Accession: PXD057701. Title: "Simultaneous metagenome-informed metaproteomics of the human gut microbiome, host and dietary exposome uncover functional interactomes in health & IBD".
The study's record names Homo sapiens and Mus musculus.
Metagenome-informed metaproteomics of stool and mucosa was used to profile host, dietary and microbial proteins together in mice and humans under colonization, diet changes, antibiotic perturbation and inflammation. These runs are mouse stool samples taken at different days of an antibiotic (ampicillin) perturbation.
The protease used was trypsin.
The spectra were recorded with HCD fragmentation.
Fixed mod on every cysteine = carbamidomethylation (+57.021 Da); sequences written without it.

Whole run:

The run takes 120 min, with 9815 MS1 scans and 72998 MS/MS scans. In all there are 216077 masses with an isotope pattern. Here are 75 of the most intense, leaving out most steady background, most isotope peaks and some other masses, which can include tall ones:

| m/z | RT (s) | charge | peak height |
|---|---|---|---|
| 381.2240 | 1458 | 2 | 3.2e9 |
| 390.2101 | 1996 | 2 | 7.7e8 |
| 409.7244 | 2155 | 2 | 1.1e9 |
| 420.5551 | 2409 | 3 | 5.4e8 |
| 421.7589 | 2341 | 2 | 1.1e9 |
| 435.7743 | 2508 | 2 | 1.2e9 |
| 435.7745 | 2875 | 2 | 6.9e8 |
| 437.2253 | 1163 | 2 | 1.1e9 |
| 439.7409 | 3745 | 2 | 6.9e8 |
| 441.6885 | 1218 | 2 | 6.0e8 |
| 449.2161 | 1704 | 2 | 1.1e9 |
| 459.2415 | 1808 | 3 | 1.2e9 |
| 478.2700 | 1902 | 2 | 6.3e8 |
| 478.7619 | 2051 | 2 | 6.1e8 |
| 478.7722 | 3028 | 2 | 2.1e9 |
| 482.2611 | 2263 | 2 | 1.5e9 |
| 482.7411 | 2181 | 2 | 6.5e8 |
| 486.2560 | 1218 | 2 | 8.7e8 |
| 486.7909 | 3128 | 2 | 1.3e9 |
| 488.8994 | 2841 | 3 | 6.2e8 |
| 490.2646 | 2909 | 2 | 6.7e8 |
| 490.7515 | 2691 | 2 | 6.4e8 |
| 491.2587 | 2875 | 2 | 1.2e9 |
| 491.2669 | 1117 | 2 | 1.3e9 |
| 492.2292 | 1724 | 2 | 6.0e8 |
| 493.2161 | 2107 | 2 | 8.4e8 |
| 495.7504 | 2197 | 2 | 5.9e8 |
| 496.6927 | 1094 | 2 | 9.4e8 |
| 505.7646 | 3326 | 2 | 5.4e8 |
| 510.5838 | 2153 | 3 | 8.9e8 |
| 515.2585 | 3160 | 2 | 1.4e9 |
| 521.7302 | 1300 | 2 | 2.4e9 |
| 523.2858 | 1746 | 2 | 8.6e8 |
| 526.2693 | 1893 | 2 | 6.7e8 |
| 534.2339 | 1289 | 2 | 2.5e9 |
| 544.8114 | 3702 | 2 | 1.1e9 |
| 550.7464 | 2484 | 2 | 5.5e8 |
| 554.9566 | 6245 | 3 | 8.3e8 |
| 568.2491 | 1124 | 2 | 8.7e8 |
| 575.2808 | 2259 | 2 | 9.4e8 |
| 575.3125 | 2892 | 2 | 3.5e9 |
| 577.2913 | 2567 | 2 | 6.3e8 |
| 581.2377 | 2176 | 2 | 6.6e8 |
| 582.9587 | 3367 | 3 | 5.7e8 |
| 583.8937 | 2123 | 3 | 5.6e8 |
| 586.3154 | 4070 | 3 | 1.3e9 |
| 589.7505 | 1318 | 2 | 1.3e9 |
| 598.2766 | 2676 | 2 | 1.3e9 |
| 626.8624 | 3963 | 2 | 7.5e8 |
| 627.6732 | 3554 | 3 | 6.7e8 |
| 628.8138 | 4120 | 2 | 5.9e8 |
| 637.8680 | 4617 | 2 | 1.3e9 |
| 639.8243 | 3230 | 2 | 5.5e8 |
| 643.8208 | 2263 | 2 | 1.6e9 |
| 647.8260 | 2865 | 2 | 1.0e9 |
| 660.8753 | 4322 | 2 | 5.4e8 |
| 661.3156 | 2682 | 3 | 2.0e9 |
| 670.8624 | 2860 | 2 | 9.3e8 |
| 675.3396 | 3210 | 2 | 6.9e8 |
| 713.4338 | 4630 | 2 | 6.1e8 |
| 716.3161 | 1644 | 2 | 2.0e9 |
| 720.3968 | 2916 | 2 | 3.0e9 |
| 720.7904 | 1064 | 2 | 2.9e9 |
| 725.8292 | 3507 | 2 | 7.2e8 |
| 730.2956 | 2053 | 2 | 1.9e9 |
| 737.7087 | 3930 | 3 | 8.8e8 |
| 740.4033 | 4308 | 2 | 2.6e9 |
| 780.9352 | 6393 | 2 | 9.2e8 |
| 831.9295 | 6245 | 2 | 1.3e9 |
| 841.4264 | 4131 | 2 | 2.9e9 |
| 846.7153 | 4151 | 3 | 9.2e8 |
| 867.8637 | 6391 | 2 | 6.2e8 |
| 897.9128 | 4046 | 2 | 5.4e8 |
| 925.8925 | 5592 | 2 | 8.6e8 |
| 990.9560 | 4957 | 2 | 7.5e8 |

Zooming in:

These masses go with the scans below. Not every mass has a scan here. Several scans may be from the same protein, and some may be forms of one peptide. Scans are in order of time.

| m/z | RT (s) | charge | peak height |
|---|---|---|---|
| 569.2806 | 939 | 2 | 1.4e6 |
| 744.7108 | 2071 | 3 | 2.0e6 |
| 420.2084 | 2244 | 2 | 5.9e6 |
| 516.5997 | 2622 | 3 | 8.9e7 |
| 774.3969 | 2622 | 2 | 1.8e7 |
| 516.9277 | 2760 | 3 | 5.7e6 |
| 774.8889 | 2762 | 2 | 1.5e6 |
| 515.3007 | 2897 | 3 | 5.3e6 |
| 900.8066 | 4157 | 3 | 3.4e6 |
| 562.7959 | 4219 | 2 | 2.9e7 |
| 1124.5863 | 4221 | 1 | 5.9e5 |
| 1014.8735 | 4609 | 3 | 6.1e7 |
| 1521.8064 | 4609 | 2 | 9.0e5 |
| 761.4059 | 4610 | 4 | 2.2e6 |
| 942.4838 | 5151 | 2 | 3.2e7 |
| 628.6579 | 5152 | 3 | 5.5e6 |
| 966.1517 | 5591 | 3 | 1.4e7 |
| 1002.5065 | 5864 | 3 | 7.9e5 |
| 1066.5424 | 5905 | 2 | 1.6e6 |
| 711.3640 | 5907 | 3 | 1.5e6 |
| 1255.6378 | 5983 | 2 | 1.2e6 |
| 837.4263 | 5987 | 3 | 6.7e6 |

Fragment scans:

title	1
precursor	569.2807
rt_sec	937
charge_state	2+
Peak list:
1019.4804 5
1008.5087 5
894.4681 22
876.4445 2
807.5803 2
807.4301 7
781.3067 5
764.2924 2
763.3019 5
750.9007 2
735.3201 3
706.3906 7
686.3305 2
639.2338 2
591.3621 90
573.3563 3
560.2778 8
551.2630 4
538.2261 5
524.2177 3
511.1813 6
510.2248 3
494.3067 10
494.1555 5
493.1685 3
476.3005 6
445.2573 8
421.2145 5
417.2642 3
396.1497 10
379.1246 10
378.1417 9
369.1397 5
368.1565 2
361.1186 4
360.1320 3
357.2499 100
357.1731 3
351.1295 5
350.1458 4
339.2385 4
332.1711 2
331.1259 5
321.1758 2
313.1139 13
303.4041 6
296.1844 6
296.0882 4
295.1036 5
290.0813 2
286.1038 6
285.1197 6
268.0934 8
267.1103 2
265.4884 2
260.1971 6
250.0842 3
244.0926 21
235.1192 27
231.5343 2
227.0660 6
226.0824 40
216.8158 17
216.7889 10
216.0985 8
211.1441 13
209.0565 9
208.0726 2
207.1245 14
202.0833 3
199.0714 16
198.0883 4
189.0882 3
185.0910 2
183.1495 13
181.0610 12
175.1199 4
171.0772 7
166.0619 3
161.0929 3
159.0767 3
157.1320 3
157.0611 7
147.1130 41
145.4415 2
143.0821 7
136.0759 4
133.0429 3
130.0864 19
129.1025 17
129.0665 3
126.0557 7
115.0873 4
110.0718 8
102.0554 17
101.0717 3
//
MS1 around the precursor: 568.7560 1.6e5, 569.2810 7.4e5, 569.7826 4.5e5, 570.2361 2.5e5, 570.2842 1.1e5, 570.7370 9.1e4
Peaks accounted for: 147.11 (y1) | 260.20 (y2) | 357.25 (y3) | 494.31 (y4) | 591.36 (y5) | 296.18 (y5^2+) | 706.39 (y6) | 807.43 (y7) | 894.47 (y8) | 1008.51 (y9) | 244.09 (b2) | 331.13 (b3) | 781.31 (b7) | 129.10 (y1-18) | 130.09 (y1-17) | 339.24 (y3-18) | 476.30 (y4-18) | 226.08 (b2-18) | 227.07 (b2-17) | 313.11 (b3-18) | 763.30 (b7-18) | 764.29 (b7-17) | 102.06 (a1) | 216.10 (a2) | 560.28 (precursor-18^2+) | 161.09 (internal ST-28) | 171.08 (internal ST-18) | 183.15 (internal PI-28) | 189.09 (internal ST) | 202.08 (internal NS) | 207.12 (internal PH-28) | 211.14 (internal PI) | 235.12 (internal PH) | 332.17 (internal PHP) | 350.15 (internal DPH) | 445.26 (internal PHPI) | 110.07 (H immonium)
Likeliest peptide: ENSTDPHPIK
Reliability: 0.99
Protein: Cadherin-17 (Cdh17, Q9R100, Mus musculus)

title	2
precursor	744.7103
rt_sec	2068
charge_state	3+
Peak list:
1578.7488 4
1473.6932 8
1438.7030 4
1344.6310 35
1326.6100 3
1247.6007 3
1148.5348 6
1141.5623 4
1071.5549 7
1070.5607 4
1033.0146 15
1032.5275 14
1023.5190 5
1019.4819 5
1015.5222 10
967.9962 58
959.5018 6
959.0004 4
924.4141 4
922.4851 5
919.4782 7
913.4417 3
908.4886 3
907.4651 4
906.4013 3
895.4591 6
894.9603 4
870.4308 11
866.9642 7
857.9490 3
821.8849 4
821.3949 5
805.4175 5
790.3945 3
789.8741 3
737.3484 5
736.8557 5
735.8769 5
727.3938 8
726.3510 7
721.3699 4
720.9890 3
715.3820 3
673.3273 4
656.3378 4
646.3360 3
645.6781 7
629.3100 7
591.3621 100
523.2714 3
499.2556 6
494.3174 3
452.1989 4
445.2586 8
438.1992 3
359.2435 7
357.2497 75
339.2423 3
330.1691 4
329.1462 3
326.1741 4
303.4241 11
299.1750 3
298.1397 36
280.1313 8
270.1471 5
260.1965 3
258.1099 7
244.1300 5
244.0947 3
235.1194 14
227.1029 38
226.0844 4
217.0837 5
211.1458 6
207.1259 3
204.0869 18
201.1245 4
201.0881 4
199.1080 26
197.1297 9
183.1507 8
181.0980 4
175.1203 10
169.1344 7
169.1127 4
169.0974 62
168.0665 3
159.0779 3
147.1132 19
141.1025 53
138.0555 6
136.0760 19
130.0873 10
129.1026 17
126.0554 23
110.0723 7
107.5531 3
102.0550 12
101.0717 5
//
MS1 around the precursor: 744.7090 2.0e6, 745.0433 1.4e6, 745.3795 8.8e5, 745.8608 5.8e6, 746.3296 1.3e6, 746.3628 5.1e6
Against scan 1, the neutral mass is about 1094.56 Da heavier. Recurring here: scan 1's y1, y2, y3, y4 and y5.
Peaks accounted for: 147.11 (y1) | 260.20 (y2) | 357.25 (y3) | 494.32 (y4) | 591.36 (y5) | 805.42 (y12^2+) | 919.48 (y14^2+) | 968.00 (y15^2+) | 1032.53 (y16^2+) | 169.10 (b2) | 298.14 (b3) | 821.39 (b13^2+) | 129.10 (y1-18) | 130.09 (y1-17) | 339.24 (y3-18) | 959.00 (y15-18^2+) | 1023.52 (y16-18^2+) | 280.13 (b3-18) | 141.10 (a2) | 270.15 (a3) | 169.13 (internal PV-28) | 183.15 (internal PI-28) | 197.13 (internal PV) | 199.11 (internal PE-28) | 207.13 (internal PH-28) | 211.15 (internal PI) | 217.08 (internal TD) | 227.10 (internal PE) | 235.12 (internal PH) | 326.17 (internal EPV) | 445.26 (internal PHPI) | 102.06 (E immonium) | 110.07 (H immonium) | 959.50 (y15-18^2+ iso1)
Likeliest peptide: APEPVEIREN[+203.0794]STDPHPIK
Reliability: 0.60
Also possible: APEPVEIRENS[+203.0794]TDPHPIK (confidence 0.15); APEPVEIRENST[+203.0794]DPHPIK (confidence 0.05)
Protein: Cadherin-17 (Cdh17, Q9R100, Mus musculus)

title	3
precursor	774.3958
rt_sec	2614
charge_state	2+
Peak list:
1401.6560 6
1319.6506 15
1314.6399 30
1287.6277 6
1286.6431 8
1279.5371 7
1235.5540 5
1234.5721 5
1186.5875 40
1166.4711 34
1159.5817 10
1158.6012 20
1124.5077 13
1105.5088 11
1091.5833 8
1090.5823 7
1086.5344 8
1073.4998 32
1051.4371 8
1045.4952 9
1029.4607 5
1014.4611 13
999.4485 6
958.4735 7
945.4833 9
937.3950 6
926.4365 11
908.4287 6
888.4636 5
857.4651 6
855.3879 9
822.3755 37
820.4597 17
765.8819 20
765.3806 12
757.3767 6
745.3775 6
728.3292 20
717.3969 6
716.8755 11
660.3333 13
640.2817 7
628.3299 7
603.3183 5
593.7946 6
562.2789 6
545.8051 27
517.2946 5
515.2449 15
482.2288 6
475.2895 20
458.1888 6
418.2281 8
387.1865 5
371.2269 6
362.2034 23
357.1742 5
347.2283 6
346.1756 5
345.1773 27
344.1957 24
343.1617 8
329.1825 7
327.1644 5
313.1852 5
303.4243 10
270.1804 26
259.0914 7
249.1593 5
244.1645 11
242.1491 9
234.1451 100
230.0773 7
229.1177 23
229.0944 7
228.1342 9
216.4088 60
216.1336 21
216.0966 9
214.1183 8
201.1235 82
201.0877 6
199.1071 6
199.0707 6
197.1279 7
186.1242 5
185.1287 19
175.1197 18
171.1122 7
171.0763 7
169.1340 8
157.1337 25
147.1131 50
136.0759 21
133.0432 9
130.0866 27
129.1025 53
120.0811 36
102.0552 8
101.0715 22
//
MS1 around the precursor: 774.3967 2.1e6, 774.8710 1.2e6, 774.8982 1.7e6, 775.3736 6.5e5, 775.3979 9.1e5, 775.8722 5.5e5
Peaks accounted for: 147.11 (y1) | 234.15 (y2) | 362.20 (y3) | 475.29 (y4) | 820.46 (y7) | 1090.58 (y9) | 545.81 (y9^2+) | 603.32 (y10^2+) | 1319.65 (y11) | 660.33 (y11^2+) | 716.88 (y12^2+) | 229.12 (b2) | 343.16 (b3) | 458.19 (b4) | 728.33 (b6) | 926.44 (b8) | 1073.50 (b9) | 1186.59 (b10) | 593.79 (b10^2+) | 1314.64 (b11) | 1401.66 (b12) | 129.10 (y1-18) | 130.09 (y1-17) | 216.13 (y2-18) | 344.20 (y3-18) | 345.18 (y3-17) | 908.43 (b8-18) | 201.12 (a2) | 1286.64 (a11) | 765.38 (precursor-18^2+) | 765.88 (precursor-17^2+) | 171.11 (internal PT-28) | 199.11 (internal PT) | 216.10 (internal QS) | 228.13 (internal IN) | 230.08 (internal ND) | 242.15 (internal LQ) | 329.18 (internal LQS) | 346.18 (internal PTF) | 101.07 (Q immonium) | 120.08 (F immonium) | 1091.58 (y9 iso1)
Likeliest peptide: DINDNRPTFLQSK
Reliability: 0.99
Protein: Cadherin-17 (Cdh17, Q9R100, Mus musculus)

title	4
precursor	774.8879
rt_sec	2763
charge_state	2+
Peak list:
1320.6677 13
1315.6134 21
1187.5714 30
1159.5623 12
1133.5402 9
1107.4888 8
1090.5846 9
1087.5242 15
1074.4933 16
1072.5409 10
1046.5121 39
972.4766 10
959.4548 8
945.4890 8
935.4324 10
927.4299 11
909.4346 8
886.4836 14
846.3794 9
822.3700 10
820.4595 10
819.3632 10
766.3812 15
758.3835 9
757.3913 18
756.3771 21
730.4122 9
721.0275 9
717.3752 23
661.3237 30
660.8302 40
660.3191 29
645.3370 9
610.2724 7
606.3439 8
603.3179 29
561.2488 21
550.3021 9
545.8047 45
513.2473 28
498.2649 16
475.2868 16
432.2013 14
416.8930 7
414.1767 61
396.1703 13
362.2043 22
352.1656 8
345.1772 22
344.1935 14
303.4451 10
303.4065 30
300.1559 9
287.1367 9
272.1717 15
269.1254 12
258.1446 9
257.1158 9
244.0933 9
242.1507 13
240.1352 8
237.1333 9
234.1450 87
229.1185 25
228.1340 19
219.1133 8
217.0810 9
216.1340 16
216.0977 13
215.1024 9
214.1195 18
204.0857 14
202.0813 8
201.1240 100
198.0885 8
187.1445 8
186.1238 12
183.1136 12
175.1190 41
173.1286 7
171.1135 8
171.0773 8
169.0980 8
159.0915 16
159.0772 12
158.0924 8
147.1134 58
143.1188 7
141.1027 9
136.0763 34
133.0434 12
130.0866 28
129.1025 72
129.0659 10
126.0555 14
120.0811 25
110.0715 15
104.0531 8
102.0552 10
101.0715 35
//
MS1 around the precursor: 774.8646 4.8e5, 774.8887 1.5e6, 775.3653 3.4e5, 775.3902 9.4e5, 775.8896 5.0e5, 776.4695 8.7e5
Compared with scan 3, this peptide measures about 0.98 Da heavier. Recurring here: that scan's b2, y1, y2, y3, y4, y7, y9^2+ and y10^2+. Shifted by that mass, divided by the ion's charge: that scan's b8 to 927.43, b9 to 1074.49, b10 to 1187.57, b11 to 1315.61, y11^2+ to 660.83.
Peaks accounted for: 147.11 (y1) | 234.15 (y2) | 362.20 (y3) | 475.29 (y4) | 820.46 (y7) | 545.80 (y9^2+) | 603.32 (y10^2+) | 1320.67 (y11) | 660.83 (y11^2+) | 717.38 (y12^2+) | 229.12 (b2) | 927.43 (b8) | 1074.49 (b9) | 1187.57 (b10) | 1315.61 (b11) | 129.10 (y1-18) | 130.09 (y1-17) | 216.13 (y2-18) | 344.19 (y3-18) | 345.18 (y3-17) | 201.12 (a2) | 766.38 (precursor-17^2+) | 101.07 (Q immonium) | 120.08 (F immonium)
Likeliest peptide: DIN[+0.9840]DNRPTFLQSK
Reliability: 0.99
Protein: Cadherin-17 (Cdh17, Q9R100, Mus musculus)

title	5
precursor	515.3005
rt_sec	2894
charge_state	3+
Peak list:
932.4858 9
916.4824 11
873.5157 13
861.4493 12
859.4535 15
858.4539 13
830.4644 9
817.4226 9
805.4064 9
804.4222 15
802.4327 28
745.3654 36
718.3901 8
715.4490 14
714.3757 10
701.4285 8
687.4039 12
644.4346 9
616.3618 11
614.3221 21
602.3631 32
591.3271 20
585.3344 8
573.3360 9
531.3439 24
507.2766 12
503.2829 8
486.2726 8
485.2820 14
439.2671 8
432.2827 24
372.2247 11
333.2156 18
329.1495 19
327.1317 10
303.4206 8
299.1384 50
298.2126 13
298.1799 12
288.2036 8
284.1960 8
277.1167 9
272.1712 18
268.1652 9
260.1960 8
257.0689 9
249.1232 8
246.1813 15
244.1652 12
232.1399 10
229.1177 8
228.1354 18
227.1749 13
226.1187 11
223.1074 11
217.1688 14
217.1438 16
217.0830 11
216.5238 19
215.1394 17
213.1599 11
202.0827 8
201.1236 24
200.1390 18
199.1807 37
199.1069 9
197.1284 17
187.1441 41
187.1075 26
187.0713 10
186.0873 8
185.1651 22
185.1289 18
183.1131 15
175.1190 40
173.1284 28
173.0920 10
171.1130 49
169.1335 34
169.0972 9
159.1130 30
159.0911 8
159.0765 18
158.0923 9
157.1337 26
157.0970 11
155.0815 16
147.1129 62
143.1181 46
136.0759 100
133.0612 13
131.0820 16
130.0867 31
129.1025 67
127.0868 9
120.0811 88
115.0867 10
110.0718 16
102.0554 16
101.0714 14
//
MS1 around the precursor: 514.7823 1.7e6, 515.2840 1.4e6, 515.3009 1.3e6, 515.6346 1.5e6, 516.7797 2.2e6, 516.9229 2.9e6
Peaks accounted for: 147.11 (y1) | 246.18 (y2) | 333.22 (y3) | 432.28 (y4) | 644.43 (y6) | 197.13 (b2) | 439.27 (b4) | 507.28 (b9^2+) | 129.10 (y1-18) | 130.09 (y1-17) | 169.13 (a2) | 136.08 (Y immonium)
Likeliest peptide: PVKNPSYNLVVSVK
Reliability: 0.95
Protein: Cadherin-17 (Cdh17, Q9R100, Mus musculus)

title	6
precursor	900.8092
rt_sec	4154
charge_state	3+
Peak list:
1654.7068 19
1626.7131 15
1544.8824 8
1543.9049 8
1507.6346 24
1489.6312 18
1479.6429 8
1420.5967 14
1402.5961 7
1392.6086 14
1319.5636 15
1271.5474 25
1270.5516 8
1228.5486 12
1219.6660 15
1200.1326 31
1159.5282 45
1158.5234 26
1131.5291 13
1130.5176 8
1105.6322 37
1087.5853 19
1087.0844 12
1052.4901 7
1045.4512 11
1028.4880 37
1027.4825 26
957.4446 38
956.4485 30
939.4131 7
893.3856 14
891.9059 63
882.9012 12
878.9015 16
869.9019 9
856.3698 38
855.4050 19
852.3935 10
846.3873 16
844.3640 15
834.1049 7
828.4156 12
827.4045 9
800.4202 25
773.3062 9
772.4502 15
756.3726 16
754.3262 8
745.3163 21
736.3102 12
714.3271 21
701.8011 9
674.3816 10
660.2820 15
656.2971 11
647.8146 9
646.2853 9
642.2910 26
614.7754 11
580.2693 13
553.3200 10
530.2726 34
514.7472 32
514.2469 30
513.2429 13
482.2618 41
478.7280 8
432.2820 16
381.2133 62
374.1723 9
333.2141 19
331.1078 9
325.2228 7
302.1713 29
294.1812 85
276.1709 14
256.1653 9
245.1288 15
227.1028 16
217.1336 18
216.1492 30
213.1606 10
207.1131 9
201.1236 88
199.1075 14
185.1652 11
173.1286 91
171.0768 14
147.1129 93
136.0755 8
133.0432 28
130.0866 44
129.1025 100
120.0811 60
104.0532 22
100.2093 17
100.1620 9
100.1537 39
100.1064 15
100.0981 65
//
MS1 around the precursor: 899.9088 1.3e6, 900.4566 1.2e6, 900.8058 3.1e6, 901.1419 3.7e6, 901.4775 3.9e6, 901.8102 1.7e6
Relative to scan 5, this peptide measures about 1156.53 Da heavier. The peaks in common include scan 5's y1, y3 and y4.
Peaks accounted for: 147.11 (y1) | 333.21 (y3) | 432.28 (y4) | 1105.63 (y10) | 553.32 (y10^2+) | 1219.67 (y11) | 674.38 (y12^2+) | 1543.90 (y14) | 772.45 (y14^2+) | 1087.08 (y20^2+) | 1200.13 (y22^2+) | 800.42 (y22^3+) | 834.10 (y23^3+) | 201.12 (b2) | 302.17 (b3) | 129.10 (y1-18) | 130.09 (y1-17) | 381.21 (b4-18) | 173.13 (a2) | 325.22 (internal PVK) | 136.08 (Y immonium) | 1087.59 (y20^2+ iso1)
Likeliest peptide: SLTPEGSQELDPVKNPSYNLVVSVK
Reliability: 0.90
Protein: Cadherin-17 (Cdh17, Q9R100, Mus musculus)

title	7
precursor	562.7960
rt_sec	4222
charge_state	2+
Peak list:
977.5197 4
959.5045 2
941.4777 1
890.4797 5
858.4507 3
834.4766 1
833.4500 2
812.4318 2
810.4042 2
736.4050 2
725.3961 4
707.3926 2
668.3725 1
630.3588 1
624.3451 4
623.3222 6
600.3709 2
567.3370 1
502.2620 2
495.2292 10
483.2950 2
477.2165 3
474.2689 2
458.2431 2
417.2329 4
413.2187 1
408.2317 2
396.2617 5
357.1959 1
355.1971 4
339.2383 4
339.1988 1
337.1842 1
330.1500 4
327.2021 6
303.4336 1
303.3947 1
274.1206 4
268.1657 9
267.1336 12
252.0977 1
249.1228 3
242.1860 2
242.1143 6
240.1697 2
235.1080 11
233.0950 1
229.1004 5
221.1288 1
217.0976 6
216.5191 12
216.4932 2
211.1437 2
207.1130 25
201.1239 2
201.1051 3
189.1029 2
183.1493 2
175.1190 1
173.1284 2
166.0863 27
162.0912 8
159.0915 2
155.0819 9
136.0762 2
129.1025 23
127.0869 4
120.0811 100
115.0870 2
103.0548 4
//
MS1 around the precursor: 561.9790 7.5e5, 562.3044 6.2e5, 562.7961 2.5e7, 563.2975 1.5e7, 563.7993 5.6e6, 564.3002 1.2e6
Peaks accounted for: 166.09 (y1) | 267.13 (y2) | 495.23 (y4) | 623.32 (y5) | 736.41 (y6) | 833.45 (y7) | 417.23 (y7^2+) | 890.48 (y8) | 977.52 (y9) | 235.11 (b2) | 502.26 (b5) | 630.36 (b6) | 858.45 (b8) | 959.50 (b9) | 249.12 (y2-18) | 477.22 (y4-18) | 408.23 (y7-18^2+) | 217.10 (b2-18) | 274.12 (b3-18) | 941.48 (b9-18) | 207.11 (a2) | 474.27 (a5) | 127.09 (internal GP-28) | 155.08 (internal GP) | 183.15 (internal PL-28) | 201.11 (internal PM-28) | 211.14 (internal PL) | 229.10 (internal PM) | 233.10 (internal MT) | 242.11 (internal SGP) | 242.19 (internal LK) | 268.17 (internal GPL) | 330.15 (internal PMT) | 339.24 (internal PLK) | 355.20 (internal SGPL) | 357.20 (internal KPM) | 396.26 (internal GPLK) | 458.24 (internal KPMT) | 120.08 (F immonium)
Likeliest peptide: FSGPLKPMTF
Reliability: 0.99
Protein: Cadherin-17 (Cdh17, Q9R100, Mus musculus)

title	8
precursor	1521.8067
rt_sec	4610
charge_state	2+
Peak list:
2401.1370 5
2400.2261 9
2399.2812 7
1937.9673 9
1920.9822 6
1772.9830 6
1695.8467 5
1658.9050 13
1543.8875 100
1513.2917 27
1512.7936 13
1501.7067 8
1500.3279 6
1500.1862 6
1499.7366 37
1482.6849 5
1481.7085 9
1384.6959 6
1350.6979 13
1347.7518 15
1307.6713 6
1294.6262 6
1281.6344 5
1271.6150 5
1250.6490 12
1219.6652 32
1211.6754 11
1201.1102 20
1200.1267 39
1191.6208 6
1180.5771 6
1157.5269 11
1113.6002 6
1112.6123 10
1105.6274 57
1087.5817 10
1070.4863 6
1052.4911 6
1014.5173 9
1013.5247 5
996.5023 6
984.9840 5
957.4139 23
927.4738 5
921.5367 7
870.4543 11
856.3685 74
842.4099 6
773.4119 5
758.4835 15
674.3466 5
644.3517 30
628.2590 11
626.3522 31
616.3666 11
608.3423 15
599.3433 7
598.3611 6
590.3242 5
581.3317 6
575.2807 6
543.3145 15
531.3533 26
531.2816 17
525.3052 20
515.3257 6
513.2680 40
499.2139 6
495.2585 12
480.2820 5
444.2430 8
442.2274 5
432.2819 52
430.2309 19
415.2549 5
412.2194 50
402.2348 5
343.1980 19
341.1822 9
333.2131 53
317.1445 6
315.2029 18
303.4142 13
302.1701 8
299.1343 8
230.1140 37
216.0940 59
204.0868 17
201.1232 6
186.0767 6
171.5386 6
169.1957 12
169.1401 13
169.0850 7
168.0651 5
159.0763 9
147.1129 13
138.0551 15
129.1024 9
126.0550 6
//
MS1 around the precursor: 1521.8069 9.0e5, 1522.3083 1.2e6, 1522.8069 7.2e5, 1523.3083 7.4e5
Relative to scan 6, the neutral mass is about 342.19 Da heavier. Shared peaks include scan 6's y1, y3, y4, y10, y11, y14 and y22^2+. Moved by the same mass: scan 6's b2 to 543.31 (b6 here), b3 to 644.35 (b7 here).
Peaks accounted for: 147.11 (y1) | 333.21 (y3) | 432.28 (y4) | 531.35 (y5) | 758.48 (y7) | 921.54 (y8) | 1105.63 (y10) | 1219.67 (y11) | 1347.75 (y12) | 1543.89 (y14) | 1658.91 (y15) | 2399.28 (y22) | 1200.13 (y22^2+) | 1250.65 (y23^2+) | 1350.70 (y25^2+) | 159.08 (b2) | 230.11 (b3) | 343.20 (b4) | 430.23 (b5) | 543.31 (b6) | 644.35 (b7) | 870.45 (b9) | 927.47 (b10) | 1014.52 (b11) | 1271.62 (b13) | 1384.70 (b14) | 1499.74 (b15) | 1695.85 (b17) | 1937.97 (b19) | 129.10 (y1-18) | 315.20 (y3-18) | 415.25 (y4-17) | 1191.62 (y22-17^2+) | 412.22 (b5-18) | 525.31 (b6-18) | 626.35 (b7-18) | 996.50 (b11-18) | 1481.71 (b15-18) | 1482.68 (b15-17) | 1920.98 (b19-17) | 402.23 (a5) | 616.37 (a7) | 1512.79 (precursor-18^2+) | 1513.29 (precursor-17^2+) | 201.12 (internal IS) | 299.13 (internal NPS) | 302.17 (internal SLT) | 499.21 (internal PEGSQ) | 575.28 (internal PSYNL) | 628.26 (internal PEGSQE) | 674.35 (internal PSYNLV)
Likeliest peptide: TGAISLTPEGSQELDPVKNPSYNLVVSVK
Reliability: 0.99
Protein: Cadherin-17 (Cdh17, Q9R100, Mus musculus)

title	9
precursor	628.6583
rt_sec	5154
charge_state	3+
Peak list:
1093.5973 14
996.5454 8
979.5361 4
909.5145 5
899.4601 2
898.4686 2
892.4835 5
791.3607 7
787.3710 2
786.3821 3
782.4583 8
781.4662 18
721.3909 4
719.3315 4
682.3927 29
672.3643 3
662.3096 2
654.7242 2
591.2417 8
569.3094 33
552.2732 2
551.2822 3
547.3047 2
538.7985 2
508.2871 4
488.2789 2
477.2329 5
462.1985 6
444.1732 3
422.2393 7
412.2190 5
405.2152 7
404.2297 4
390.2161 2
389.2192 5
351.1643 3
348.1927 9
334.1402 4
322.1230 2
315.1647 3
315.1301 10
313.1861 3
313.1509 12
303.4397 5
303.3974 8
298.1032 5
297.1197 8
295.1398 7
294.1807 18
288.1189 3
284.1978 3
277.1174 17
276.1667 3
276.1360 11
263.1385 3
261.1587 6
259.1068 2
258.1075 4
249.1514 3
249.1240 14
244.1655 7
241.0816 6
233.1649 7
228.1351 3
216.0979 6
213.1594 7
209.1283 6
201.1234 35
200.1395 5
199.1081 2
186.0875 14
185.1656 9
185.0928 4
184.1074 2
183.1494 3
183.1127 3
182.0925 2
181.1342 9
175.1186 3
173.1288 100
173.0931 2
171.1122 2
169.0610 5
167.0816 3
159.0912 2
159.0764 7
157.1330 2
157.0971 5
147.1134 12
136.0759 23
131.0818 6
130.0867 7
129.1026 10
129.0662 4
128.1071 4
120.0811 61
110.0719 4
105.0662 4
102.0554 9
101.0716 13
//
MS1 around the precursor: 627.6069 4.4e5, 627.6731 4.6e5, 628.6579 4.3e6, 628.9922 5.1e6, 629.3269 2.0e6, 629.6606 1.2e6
Peaks accounted for: 147.11 (y1) | 294.18 (y2) | 422.24 (y3) | 569.31 (y4) | 682.39 (y5) | 781.47 (y6) | 909.51 (y7) | 996.55 (y8) | 1093.60 (y9) | 547.30 (y9^2+) | 201.12 (b2) | 348.19 (b3) | 477.23 (b4) | 662.31 (b6) | 791.36 (b7) | 129.10 (y1-18) | 130.09 (y1-17) | 404.23 (y3-18) | 405.22 (y3-17) | 552.27 (y4-17) | 892.48 (y7-17) | 979.54 (y8-17) | 538.80 (y9-17^2+) | 183.11 (b2-18) | 173.13 (a2) | 157.10 (internal PS-28) | 167.08 (internal PS-18) | 185.09 (internal PS) | 185.17 (internal VI-28) | 186.09 (internal GQ) | 200.14 (internal QV-28) | 213.16 (internal VI) | 216.10 (internal SQ) | 228.14 (internal QV) | 233.16 (internal IF-28) | 249.12 (internal FE-28) | 258.11 (internal QE) | 259.11 (internal FE-18) | 261.16 (internal IF) | 276.14 (internal FQ) | 277.12 (internal FE) | 295.14 (internal PSQ-18) | 297.12 (internal EGQ-18) | 313.15 (internal PSQ) | 315.13 (internal EGQ) | 315.16 (internal SQV) | 334.14 (internal FEG) | 389.22 (internal IFQ) | 412.22 (internal PSQV) | 444.17 (internal EGQE) | 462.20 (internal FEGQ) | 101.07 (Q immonium) | 102.06 (E immonium) | 120.08 (F immonium)
Likeliest peptide: SIFEGQEPSQVIFQFK
Reliability: 0.99
Protein: Cadherin-17 (Cdh17, Q9R100, Mus musculus)

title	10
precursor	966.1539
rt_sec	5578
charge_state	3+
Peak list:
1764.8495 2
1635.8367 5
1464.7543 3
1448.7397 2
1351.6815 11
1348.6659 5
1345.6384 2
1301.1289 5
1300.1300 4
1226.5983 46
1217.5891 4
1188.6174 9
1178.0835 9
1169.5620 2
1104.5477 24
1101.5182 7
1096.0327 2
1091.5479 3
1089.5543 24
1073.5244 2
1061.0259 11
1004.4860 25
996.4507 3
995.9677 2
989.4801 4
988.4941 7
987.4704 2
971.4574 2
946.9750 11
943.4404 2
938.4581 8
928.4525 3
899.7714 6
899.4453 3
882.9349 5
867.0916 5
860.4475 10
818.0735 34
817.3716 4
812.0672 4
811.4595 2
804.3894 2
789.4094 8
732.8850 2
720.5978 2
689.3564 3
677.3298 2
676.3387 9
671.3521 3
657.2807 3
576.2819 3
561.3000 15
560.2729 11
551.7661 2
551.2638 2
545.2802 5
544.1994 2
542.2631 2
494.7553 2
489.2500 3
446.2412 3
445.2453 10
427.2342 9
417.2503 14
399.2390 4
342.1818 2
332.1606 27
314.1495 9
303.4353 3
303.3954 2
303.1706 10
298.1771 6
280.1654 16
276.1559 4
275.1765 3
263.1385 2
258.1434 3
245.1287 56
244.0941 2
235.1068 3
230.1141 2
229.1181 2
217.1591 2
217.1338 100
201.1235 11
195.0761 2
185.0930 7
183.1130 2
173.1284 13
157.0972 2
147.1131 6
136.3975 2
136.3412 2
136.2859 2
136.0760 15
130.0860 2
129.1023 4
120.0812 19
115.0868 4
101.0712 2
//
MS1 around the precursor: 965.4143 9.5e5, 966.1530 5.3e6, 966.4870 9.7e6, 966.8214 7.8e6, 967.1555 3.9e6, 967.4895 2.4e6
Peaks accounted for: 147.11 (y1) | 276.16 (y2) | 561.30 (y4) | 676.34 (y5) | 789.41 (y6) | 860.45 (y7) | 988.49 (y8) | 494.76 (y8^2+) | 1089.55 (y9) | 545.28 (y9^2+) | 1188.62 (y10) | 1351.68 (y11) | 1464.75 (y12) | 732.89 (y12^2+) | 1635.84 (y14) | 1764.85 (y15) | 882.93 (y15^2+) | 946.98 (y16^2+) | 1004.49 (y17^2+) | 1061.03 (y18^2+) | 1104.55 (y19^2+) | 1178.08 (y20^2+) | 1226.60 (y21^2+) | 1300.13 (y22^2+) | 867.09 (y22^3+) | 1348.67 (y23^2+) | 899.45 (y23^3+) | 928.45 (y24^3+) | 201.12 (b2) | 298.18 (b3) | 445.25 (b4) | 689.36 (b6) | 129.10 (y1-18) | 130.09 (y1-17) | 258.14 (y2-18) | 938.46 (y16-17^2+) | 995.97 (y17-17^2+) | 1096.03 (y19-17^2+) | 1169.56 (y20-17^2+) | 1217.59 (y21-18^2+) | 183.11 (b2-18) | 280.17 (b3-18) | 427.23 (b4-18) | 671.35 (b6-18) | 173.13 (a2) | 417.25 (a4) | 157.10 (internal SP-28) | 185.09 (internal SP) | 217.13 (internal PF-28) | 229.12 (internal ID) | 230.11 (internal TQ) | 235.11 (internal FS) | 244.09 (internal DQ) | 245.13 (internal PF) | 263.14 (internal YV) | 314.15 (internal SPF-18) | 332.16 (internal SPF) | 342.18 (internal PFP) | 489.25 (internal PFPF) | 560.27 (internal PFSID) | 576.28 (internal PFPFS) | 101.07 (Q immonium) | 120.08 (F immonium) | 136.08 (Y immonium)
Likeliest peptide: LSPFPFSIDQEGNIYVTQALDREEK
Reliability: 0.99
Protein: Cadherin-17 (Cdh17, Q9R100, Mus musculus)

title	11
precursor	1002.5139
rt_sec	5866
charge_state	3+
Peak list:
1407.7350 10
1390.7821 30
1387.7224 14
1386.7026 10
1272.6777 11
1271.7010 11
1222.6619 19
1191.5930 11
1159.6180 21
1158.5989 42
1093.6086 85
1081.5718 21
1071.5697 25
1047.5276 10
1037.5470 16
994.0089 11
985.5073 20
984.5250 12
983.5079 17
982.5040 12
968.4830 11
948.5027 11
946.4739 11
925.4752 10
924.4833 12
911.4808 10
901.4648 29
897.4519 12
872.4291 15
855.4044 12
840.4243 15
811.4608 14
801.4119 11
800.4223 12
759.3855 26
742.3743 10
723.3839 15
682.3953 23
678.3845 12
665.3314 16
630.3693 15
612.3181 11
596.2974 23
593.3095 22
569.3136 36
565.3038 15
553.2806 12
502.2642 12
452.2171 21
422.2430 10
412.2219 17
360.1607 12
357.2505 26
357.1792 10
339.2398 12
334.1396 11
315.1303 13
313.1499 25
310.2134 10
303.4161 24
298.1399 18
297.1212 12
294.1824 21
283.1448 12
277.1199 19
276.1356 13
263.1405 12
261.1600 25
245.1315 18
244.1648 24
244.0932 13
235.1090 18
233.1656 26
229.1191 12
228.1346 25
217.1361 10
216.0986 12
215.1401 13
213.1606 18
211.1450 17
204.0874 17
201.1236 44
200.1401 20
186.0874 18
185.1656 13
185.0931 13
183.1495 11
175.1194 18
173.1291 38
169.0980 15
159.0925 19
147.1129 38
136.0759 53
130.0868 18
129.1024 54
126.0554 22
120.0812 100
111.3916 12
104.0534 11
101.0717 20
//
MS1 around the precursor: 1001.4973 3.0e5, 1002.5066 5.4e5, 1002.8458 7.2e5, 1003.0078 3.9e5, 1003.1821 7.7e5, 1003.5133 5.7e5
Compared with scan 9, this peptide measures about 1121.57 Da heavier. Shared peaks include scan 9's y1, y2, y3, y4, y5 and y9.
Peaks accounted for: 147.11 (y1) | 294.18 (y2) | 422.24 (y3) | 569.31 (y4) | 682.40 (y5) | 1093.61 (y9) | 1222.66 (y10) | 1407.74 (y12) | 924.48 (y24^3+) | 235.11 (b2) | 502.26 (b5) | 630.37 (b6) | 129.10 (y1-18) | 130.09 (y1-17) | 553.28 (b10-17^2+) | 1191.59 (b11-18) | 596.30 (b11-18^2+) | 297.12 (internal EGQ-18) | 313.15 (internal PSQ) | 315.13 (internal EGQ) | 334.14 (internal FEG) | 339.24 (internal PLK) | 412.22 (internal PSQV) | 101.07 (Q immonium) | 104.05 (M immonium) | 120.08 (F immonium)
Likeliest peptide: FSGPLKPM[+15.9949]TFSIFEGQEPSQVIFQFK
Reliability: 0.90
Protein: Cadherin-17 (Cdh17, Q9R100, Mus musculus)

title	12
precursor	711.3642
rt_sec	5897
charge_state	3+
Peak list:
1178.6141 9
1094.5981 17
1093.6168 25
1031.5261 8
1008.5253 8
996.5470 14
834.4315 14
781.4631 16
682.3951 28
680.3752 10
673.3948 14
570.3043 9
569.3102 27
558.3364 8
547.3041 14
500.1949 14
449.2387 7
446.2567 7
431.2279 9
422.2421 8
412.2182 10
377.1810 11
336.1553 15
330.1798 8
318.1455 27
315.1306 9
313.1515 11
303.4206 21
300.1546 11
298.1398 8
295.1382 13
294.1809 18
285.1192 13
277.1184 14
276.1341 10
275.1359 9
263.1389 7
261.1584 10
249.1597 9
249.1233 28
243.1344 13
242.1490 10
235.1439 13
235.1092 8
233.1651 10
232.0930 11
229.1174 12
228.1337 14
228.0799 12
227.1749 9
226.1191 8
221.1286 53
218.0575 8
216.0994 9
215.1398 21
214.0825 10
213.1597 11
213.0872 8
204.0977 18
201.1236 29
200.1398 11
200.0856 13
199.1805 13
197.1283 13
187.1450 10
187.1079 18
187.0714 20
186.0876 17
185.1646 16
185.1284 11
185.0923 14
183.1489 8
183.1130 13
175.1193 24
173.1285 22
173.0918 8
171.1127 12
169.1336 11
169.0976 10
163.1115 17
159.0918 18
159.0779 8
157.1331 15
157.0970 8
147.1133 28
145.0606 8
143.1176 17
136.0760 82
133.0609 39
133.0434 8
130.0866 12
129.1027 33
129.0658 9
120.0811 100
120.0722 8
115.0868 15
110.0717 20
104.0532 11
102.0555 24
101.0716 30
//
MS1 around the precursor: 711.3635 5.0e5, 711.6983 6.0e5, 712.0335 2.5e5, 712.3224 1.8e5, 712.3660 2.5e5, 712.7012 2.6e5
Against scan 9, the neutral mass is about 248.12 Da heavier. Shared peaks include scan 9's y2, y3, y4, y5, y6, y8, y9 and y9^2+. Moved by the same mass: scan 9's b2 to 449.24 (b4 here).
Peaks accounted for: 147.11 (y1) | 294.18 (y2) | 422.24 (y3) | 569.31 (y4) | 682.40 (y5) | 781.46 (y6) | 996.55 (y8) | 1093.62 (y9) | 547.30 (y9^2+) | 249.12 (b2) | 336.16 (b3) | 449.24 (b4) | 129.10 (y1-18) | 130.09 (y1-17) | 318.15 (b3-18) | 431.23 (b4-18) | 221.13 (a2) | 295.14 (internal PSQ-18) | 313.15 (internal PSQ) | 315.13 (internal EGQ) | 412.22 (internal PSQV) | 101.07 (Q immonium) | 102.06 (E immonium) | 120.08 (F immonium)
Likeliest peptide: TFSIFEGQEPSQVIFQFK
Reliability: 0.99
Protein: Cadherin-17 (Cdh17, Q9R100, Mus musculus)

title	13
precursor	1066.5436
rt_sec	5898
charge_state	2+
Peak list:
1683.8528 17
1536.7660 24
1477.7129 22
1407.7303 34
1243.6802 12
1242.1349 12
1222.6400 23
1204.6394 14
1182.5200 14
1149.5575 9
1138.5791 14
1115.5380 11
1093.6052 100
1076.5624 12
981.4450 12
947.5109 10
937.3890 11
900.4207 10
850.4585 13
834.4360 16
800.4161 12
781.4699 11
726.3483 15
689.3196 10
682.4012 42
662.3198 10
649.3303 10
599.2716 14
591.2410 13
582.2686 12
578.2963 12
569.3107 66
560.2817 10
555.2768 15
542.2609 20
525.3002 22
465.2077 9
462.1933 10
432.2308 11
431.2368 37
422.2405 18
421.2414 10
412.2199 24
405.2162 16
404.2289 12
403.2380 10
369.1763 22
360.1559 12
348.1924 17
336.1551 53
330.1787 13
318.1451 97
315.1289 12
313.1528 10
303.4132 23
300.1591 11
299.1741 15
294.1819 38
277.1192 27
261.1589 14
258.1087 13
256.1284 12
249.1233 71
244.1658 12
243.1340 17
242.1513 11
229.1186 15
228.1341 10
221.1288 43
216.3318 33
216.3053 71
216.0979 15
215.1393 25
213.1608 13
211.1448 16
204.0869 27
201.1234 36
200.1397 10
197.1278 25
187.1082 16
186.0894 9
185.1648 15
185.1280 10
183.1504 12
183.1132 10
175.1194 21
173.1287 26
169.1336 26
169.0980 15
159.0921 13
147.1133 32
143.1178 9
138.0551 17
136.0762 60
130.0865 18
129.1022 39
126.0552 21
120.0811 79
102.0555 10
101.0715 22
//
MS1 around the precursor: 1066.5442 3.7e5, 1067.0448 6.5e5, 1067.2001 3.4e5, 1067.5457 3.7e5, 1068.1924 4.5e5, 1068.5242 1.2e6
The same neutral mass as scan 12, at another charge and at about the same time. The peaks in common include that scan's b3, y1, y2, y3, y4, y5, y6 and y9.
Peaks accounted for: 147.11 (y1) | 294.18 (y2) | 422.24 (y3) | 569.31 (y4) | 682.40 (y5) | 781.47 (y6) | 1093.61 (y9) | 1222.64 (y10) | 1407.73 (y12) | 1536.77 (y13) | 1683.85 (y14) | 249.12 (b2) | 336.16 (b3) | 129.10 (y1-18) | 130.09 (y1-17) | 404.23 (y3-18) | 405.22 (y3-17) | 1076.56 (y9-17) | 1204.64 (y10-18) | 318.15 (b3-18) | 431.24 (b4-18) | 578.30 (b5-18) | 221.13 (a2) | 313.15 (internal PSQ) | 315.13 (internal EGQ) | 348.19 (internal FSI) | 412.22 (internal PSQV) | 101.07 (Q immonium) | 102.06 (E immonium) | 120.08 (F immonium)
Likeliest peptide: TFSIFEGQEPSQVIFQFK
Reliability: 0.99
Protein: Cadherin-17 (Cdh17, Q9R100, Mus musculus)

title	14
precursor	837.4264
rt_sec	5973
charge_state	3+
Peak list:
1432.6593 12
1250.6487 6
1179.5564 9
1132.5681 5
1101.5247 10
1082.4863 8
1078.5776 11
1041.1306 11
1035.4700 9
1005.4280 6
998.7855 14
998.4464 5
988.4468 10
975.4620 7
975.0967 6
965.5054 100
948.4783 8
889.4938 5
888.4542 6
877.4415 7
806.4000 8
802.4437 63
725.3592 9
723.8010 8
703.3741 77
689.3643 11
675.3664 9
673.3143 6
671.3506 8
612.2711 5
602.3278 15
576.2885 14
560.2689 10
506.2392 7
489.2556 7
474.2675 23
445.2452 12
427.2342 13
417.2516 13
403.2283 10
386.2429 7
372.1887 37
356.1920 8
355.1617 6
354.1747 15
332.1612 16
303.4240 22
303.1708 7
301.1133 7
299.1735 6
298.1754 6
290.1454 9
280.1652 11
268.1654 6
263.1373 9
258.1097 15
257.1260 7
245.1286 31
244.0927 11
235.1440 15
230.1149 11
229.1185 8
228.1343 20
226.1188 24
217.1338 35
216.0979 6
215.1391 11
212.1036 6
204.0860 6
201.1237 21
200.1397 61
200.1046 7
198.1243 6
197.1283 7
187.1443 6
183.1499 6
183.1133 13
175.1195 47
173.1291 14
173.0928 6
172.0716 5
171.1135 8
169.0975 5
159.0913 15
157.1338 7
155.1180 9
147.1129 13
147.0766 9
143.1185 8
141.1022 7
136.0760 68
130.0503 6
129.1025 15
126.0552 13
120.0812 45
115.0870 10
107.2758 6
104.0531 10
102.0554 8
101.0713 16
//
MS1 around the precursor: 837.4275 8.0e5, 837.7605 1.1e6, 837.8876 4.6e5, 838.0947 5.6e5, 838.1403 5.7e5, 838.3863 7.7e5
Compared with scan 10, the neutral mass is about 386.18 Da lighter. The peaks in common include scan 10's b2, b3, b4 and b6. Moved by the same mass: scan 10's y4 to 175.12 (y1 here), y6 to 403.23 (y3 here), y7 to 474.27 (y4 here), y9 to 703.37 (y6 here), y10 to 802.44 (y7 here).
Peaks accounted for: 175.12 (y1) | 290.15 (y2) | 403.23 (y3) | 474.27 (y4) | 602.33 (y5) | 703.37 (y6) | 802.44 (y7) | 965.51 (y8) | 1078.58 (y9) | 201.12 (b2) | 298.18 (b3) | 445.25 (b4) | 689.36 (b6) | 889.49 (b8) | 1132.57 (b10) | 1432.66 (b13) | 948.48 (y8-17) | 183.11 (b2-18) | 280.17 (b3-18) | 427.23 (b4-18) | 671.35 (b6-18) | 173.13 (a2) | 417.25 (a4) | 172.07 (internal GN) | 200.10 (internal QA) | 200.14 (internal NI-28) | 212.10 (internal TQ-18) | 216.10 (internal DQ-28) | 217.13 (internal PF-28) | 228.13 (internal NI) | 229.12 (internal ID) | 230.11 (internal TQ) | 235.14 (internal YV-28) | 244.09 (internal DQ) | 245.13 (internal PF) | 258.11 (internal QE) | 263.14 (internal YV) | 301.11 (internal EGN) | 332.16 (internal SPF) | 560.27 (internal PFSID) | 101.07 (Q immonium) | 102.06 (E immonium) | 120.08 (F immonium) | 136.08 (Y immonium)
Likeliest peptide: LSPFPFSIDQEGNIYVTQALDR
Reliability: 0.99
Protein: Cadherin-17 (Cdh17, Q9R100, Mus musculus)

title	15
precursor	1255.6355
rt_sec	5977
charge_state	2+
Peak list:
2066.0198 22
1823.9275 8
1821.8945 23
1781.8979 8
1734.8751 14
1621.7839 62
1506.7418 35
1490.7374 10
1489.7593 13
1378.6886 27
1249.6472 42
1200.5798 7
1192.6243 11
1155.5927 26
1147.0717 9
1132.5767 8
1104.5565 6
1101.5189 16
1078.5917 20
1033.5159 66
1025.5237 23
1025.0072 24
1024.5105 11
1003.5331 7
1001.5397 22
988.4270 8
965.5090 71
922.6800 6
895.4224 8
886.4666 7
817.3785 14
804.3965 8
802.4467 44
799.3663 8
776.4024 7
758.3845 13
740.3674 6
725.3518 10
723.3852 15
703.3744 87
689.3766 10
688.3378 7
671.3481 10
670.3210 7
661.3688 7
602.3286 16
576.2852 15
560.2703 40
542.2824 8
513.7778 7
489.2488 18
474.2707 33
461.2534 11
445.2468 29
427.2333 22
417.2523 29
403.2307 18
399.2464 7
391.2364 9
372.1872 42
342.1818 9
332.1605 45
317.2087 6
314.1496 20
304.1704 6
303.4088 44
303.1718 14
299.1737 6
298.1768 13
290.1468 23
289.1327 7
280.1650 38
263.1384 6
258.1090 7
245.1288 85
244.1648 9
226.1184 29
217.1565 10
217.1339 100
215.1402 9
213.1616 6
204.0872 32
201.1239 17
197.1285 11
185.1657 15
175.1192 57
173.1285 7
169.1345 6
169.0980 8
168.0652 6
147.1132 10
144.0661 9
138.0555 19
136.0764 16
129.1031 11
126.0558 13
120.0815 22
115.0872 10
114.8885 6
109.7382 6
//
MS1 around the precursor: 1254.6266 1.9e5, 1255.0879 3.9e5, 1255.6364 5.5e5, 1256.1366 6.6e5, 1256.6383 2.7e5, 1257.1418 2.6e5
The same neutral mass as scan 14, in a different charge state and at about the same time. Recurring here: scan 14's y2, y3, y4, y5, y6, y7, y8 and y9.
Peaks accounted for: 175.12 (y1) | 290.15 (y2) | 403.23 (y3) | 474.27 (y4) | 602.33 (y5) | 703.37 (y6) | 802.45 (y7) | 965.51 (y8) | 1078.59 (y9) | 1192.62 (y10) | 1249.65 (y11) | 1378.69 (y12) | 1506.74 (y13) | 1621.78 (y14) | 1734.88 (y15) | 1821.89 (y16) | 2066.02 (y18) | 1033.52 (y18^2+) | 1155.59 (y20^2+) | 201.12 (b2) | 298.18 (b3) | 445.25 (b4) | 689.38 (b6) | 776.40 (b7) | 1132.58 (b10) | 1024.51 (y18-18^2+) | 1025.01 (y18-17^2+) | 1147.07 (y20-17^2+) | 280.17 (b3-18) | 427.23 (b4-18) | 671.35 (b6-18) | 758.38 (b7-18) | 173.13 (a2) | 417.25 (a4) | 661.37 (a6) | 217.13 (internal PF-28) | 245.13 (internal PF) | 258.11 (internal QE) | 263.14 (internal YV) | 314.15 (internal SPF-18) | 332.16 (internal SPF) | 342.18 (internal PFP) | 489.25 (internal PFPF) | 560.27 (internal PFSID) | 576.29 (internal PFPFS) | 120.08 (F immonium) | 136.08 (Y immonium)
Likeliest peptide: LSPFPFSIDQEGNIYVTQALDR
Reliability: 0.99
Protein: Cadherin-17 (Cdh17, Q9R100, Mus musculus)

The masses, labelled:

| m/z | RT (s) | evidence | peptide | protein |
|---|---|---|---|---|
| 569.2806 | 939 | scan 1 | ENSTDPHPIK | Cdh17 |
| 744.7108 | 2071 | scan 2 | APEPVEIREN[+203.0794]STDPHPIK (site uncertain) | Cdh17 |
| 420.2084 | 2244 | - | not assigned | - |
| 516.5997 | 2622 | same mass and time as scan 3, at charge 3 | DINDNRPTFLQSK | Cdh17 |
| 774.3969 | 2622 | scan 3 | DINDNRPTFLQSK | Cdh17 |
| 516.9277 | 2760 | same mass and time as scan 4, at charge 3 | DIN[+0.9840]DNRPTFLQSK | Cdh17 |
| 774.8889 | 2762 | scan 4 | DIN[+0.9840]DNRPTFLQSK | Cdh17 |
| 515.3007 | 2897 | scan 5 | PVKNPSYNLVVSVK | Cdh17 |
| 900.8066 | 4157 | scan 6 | SLTPEGSQELDPVKNPSYNLVVSVK | Cdh17 |
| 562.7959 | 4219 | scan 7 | FSGPLKPMTF | Cdh17 |
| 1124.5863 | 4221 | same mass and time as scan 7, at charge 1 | FSGPLKPMTF | Cdh17 |
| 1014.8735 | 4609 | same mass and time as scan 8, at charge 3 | TGAISLTPEGSQELDPVKNPSYNLVVSVK | Cdh17 |
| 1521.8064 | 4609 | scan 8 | TGAISLTPEGSQELDPVKNPSYNLVVSVK | Cdh17 |
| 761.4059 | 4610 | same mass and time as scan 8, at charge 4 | TGAISLTPEGSQELDPVKNPSYNLVVSVK | Cdh17 |
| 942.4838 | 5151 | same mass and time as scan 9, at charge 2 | SIFEGQEPSQVIFQFK | Cdh17 |
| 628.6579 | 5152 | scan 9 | SIFEGQEPSQVIFQFK | Cdh17 |
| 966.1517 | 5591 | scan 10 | LSPFPFSIDQEGNIYVTQALDREEK | Cdh17 |
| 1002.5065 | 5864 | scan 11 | FSGPLKPM[+15.9949]TFSIFEGQEPSQVIFQFK | Cdh17 |
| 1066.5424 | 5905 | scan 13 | TFSIFEGQEPSQVIFQFK | Cdh17 |
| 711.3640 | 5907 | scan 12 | TFSIFEGQEPSQVIFQFK | Cdh17 |
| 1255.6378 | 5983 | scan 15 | LSPFPFSIDQEGNIYVTQALDR | Cdh17 |
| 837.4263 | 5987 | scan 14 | LSPFPFSIDQEGNIYVTQALDR | Cdh17 |

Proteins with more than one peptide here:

- Scans 1, 2, 3, 4, 5, 6, 7, 8, 9, 10, 11, 12, 13, 14 and 15: 12 peptides of Cadherin-17 (Cdh17, Q9R100, Mus musculus). These scans cover residues 26-51, 117-129, 185-213, 240-257 and 278-302 of its 827 residues.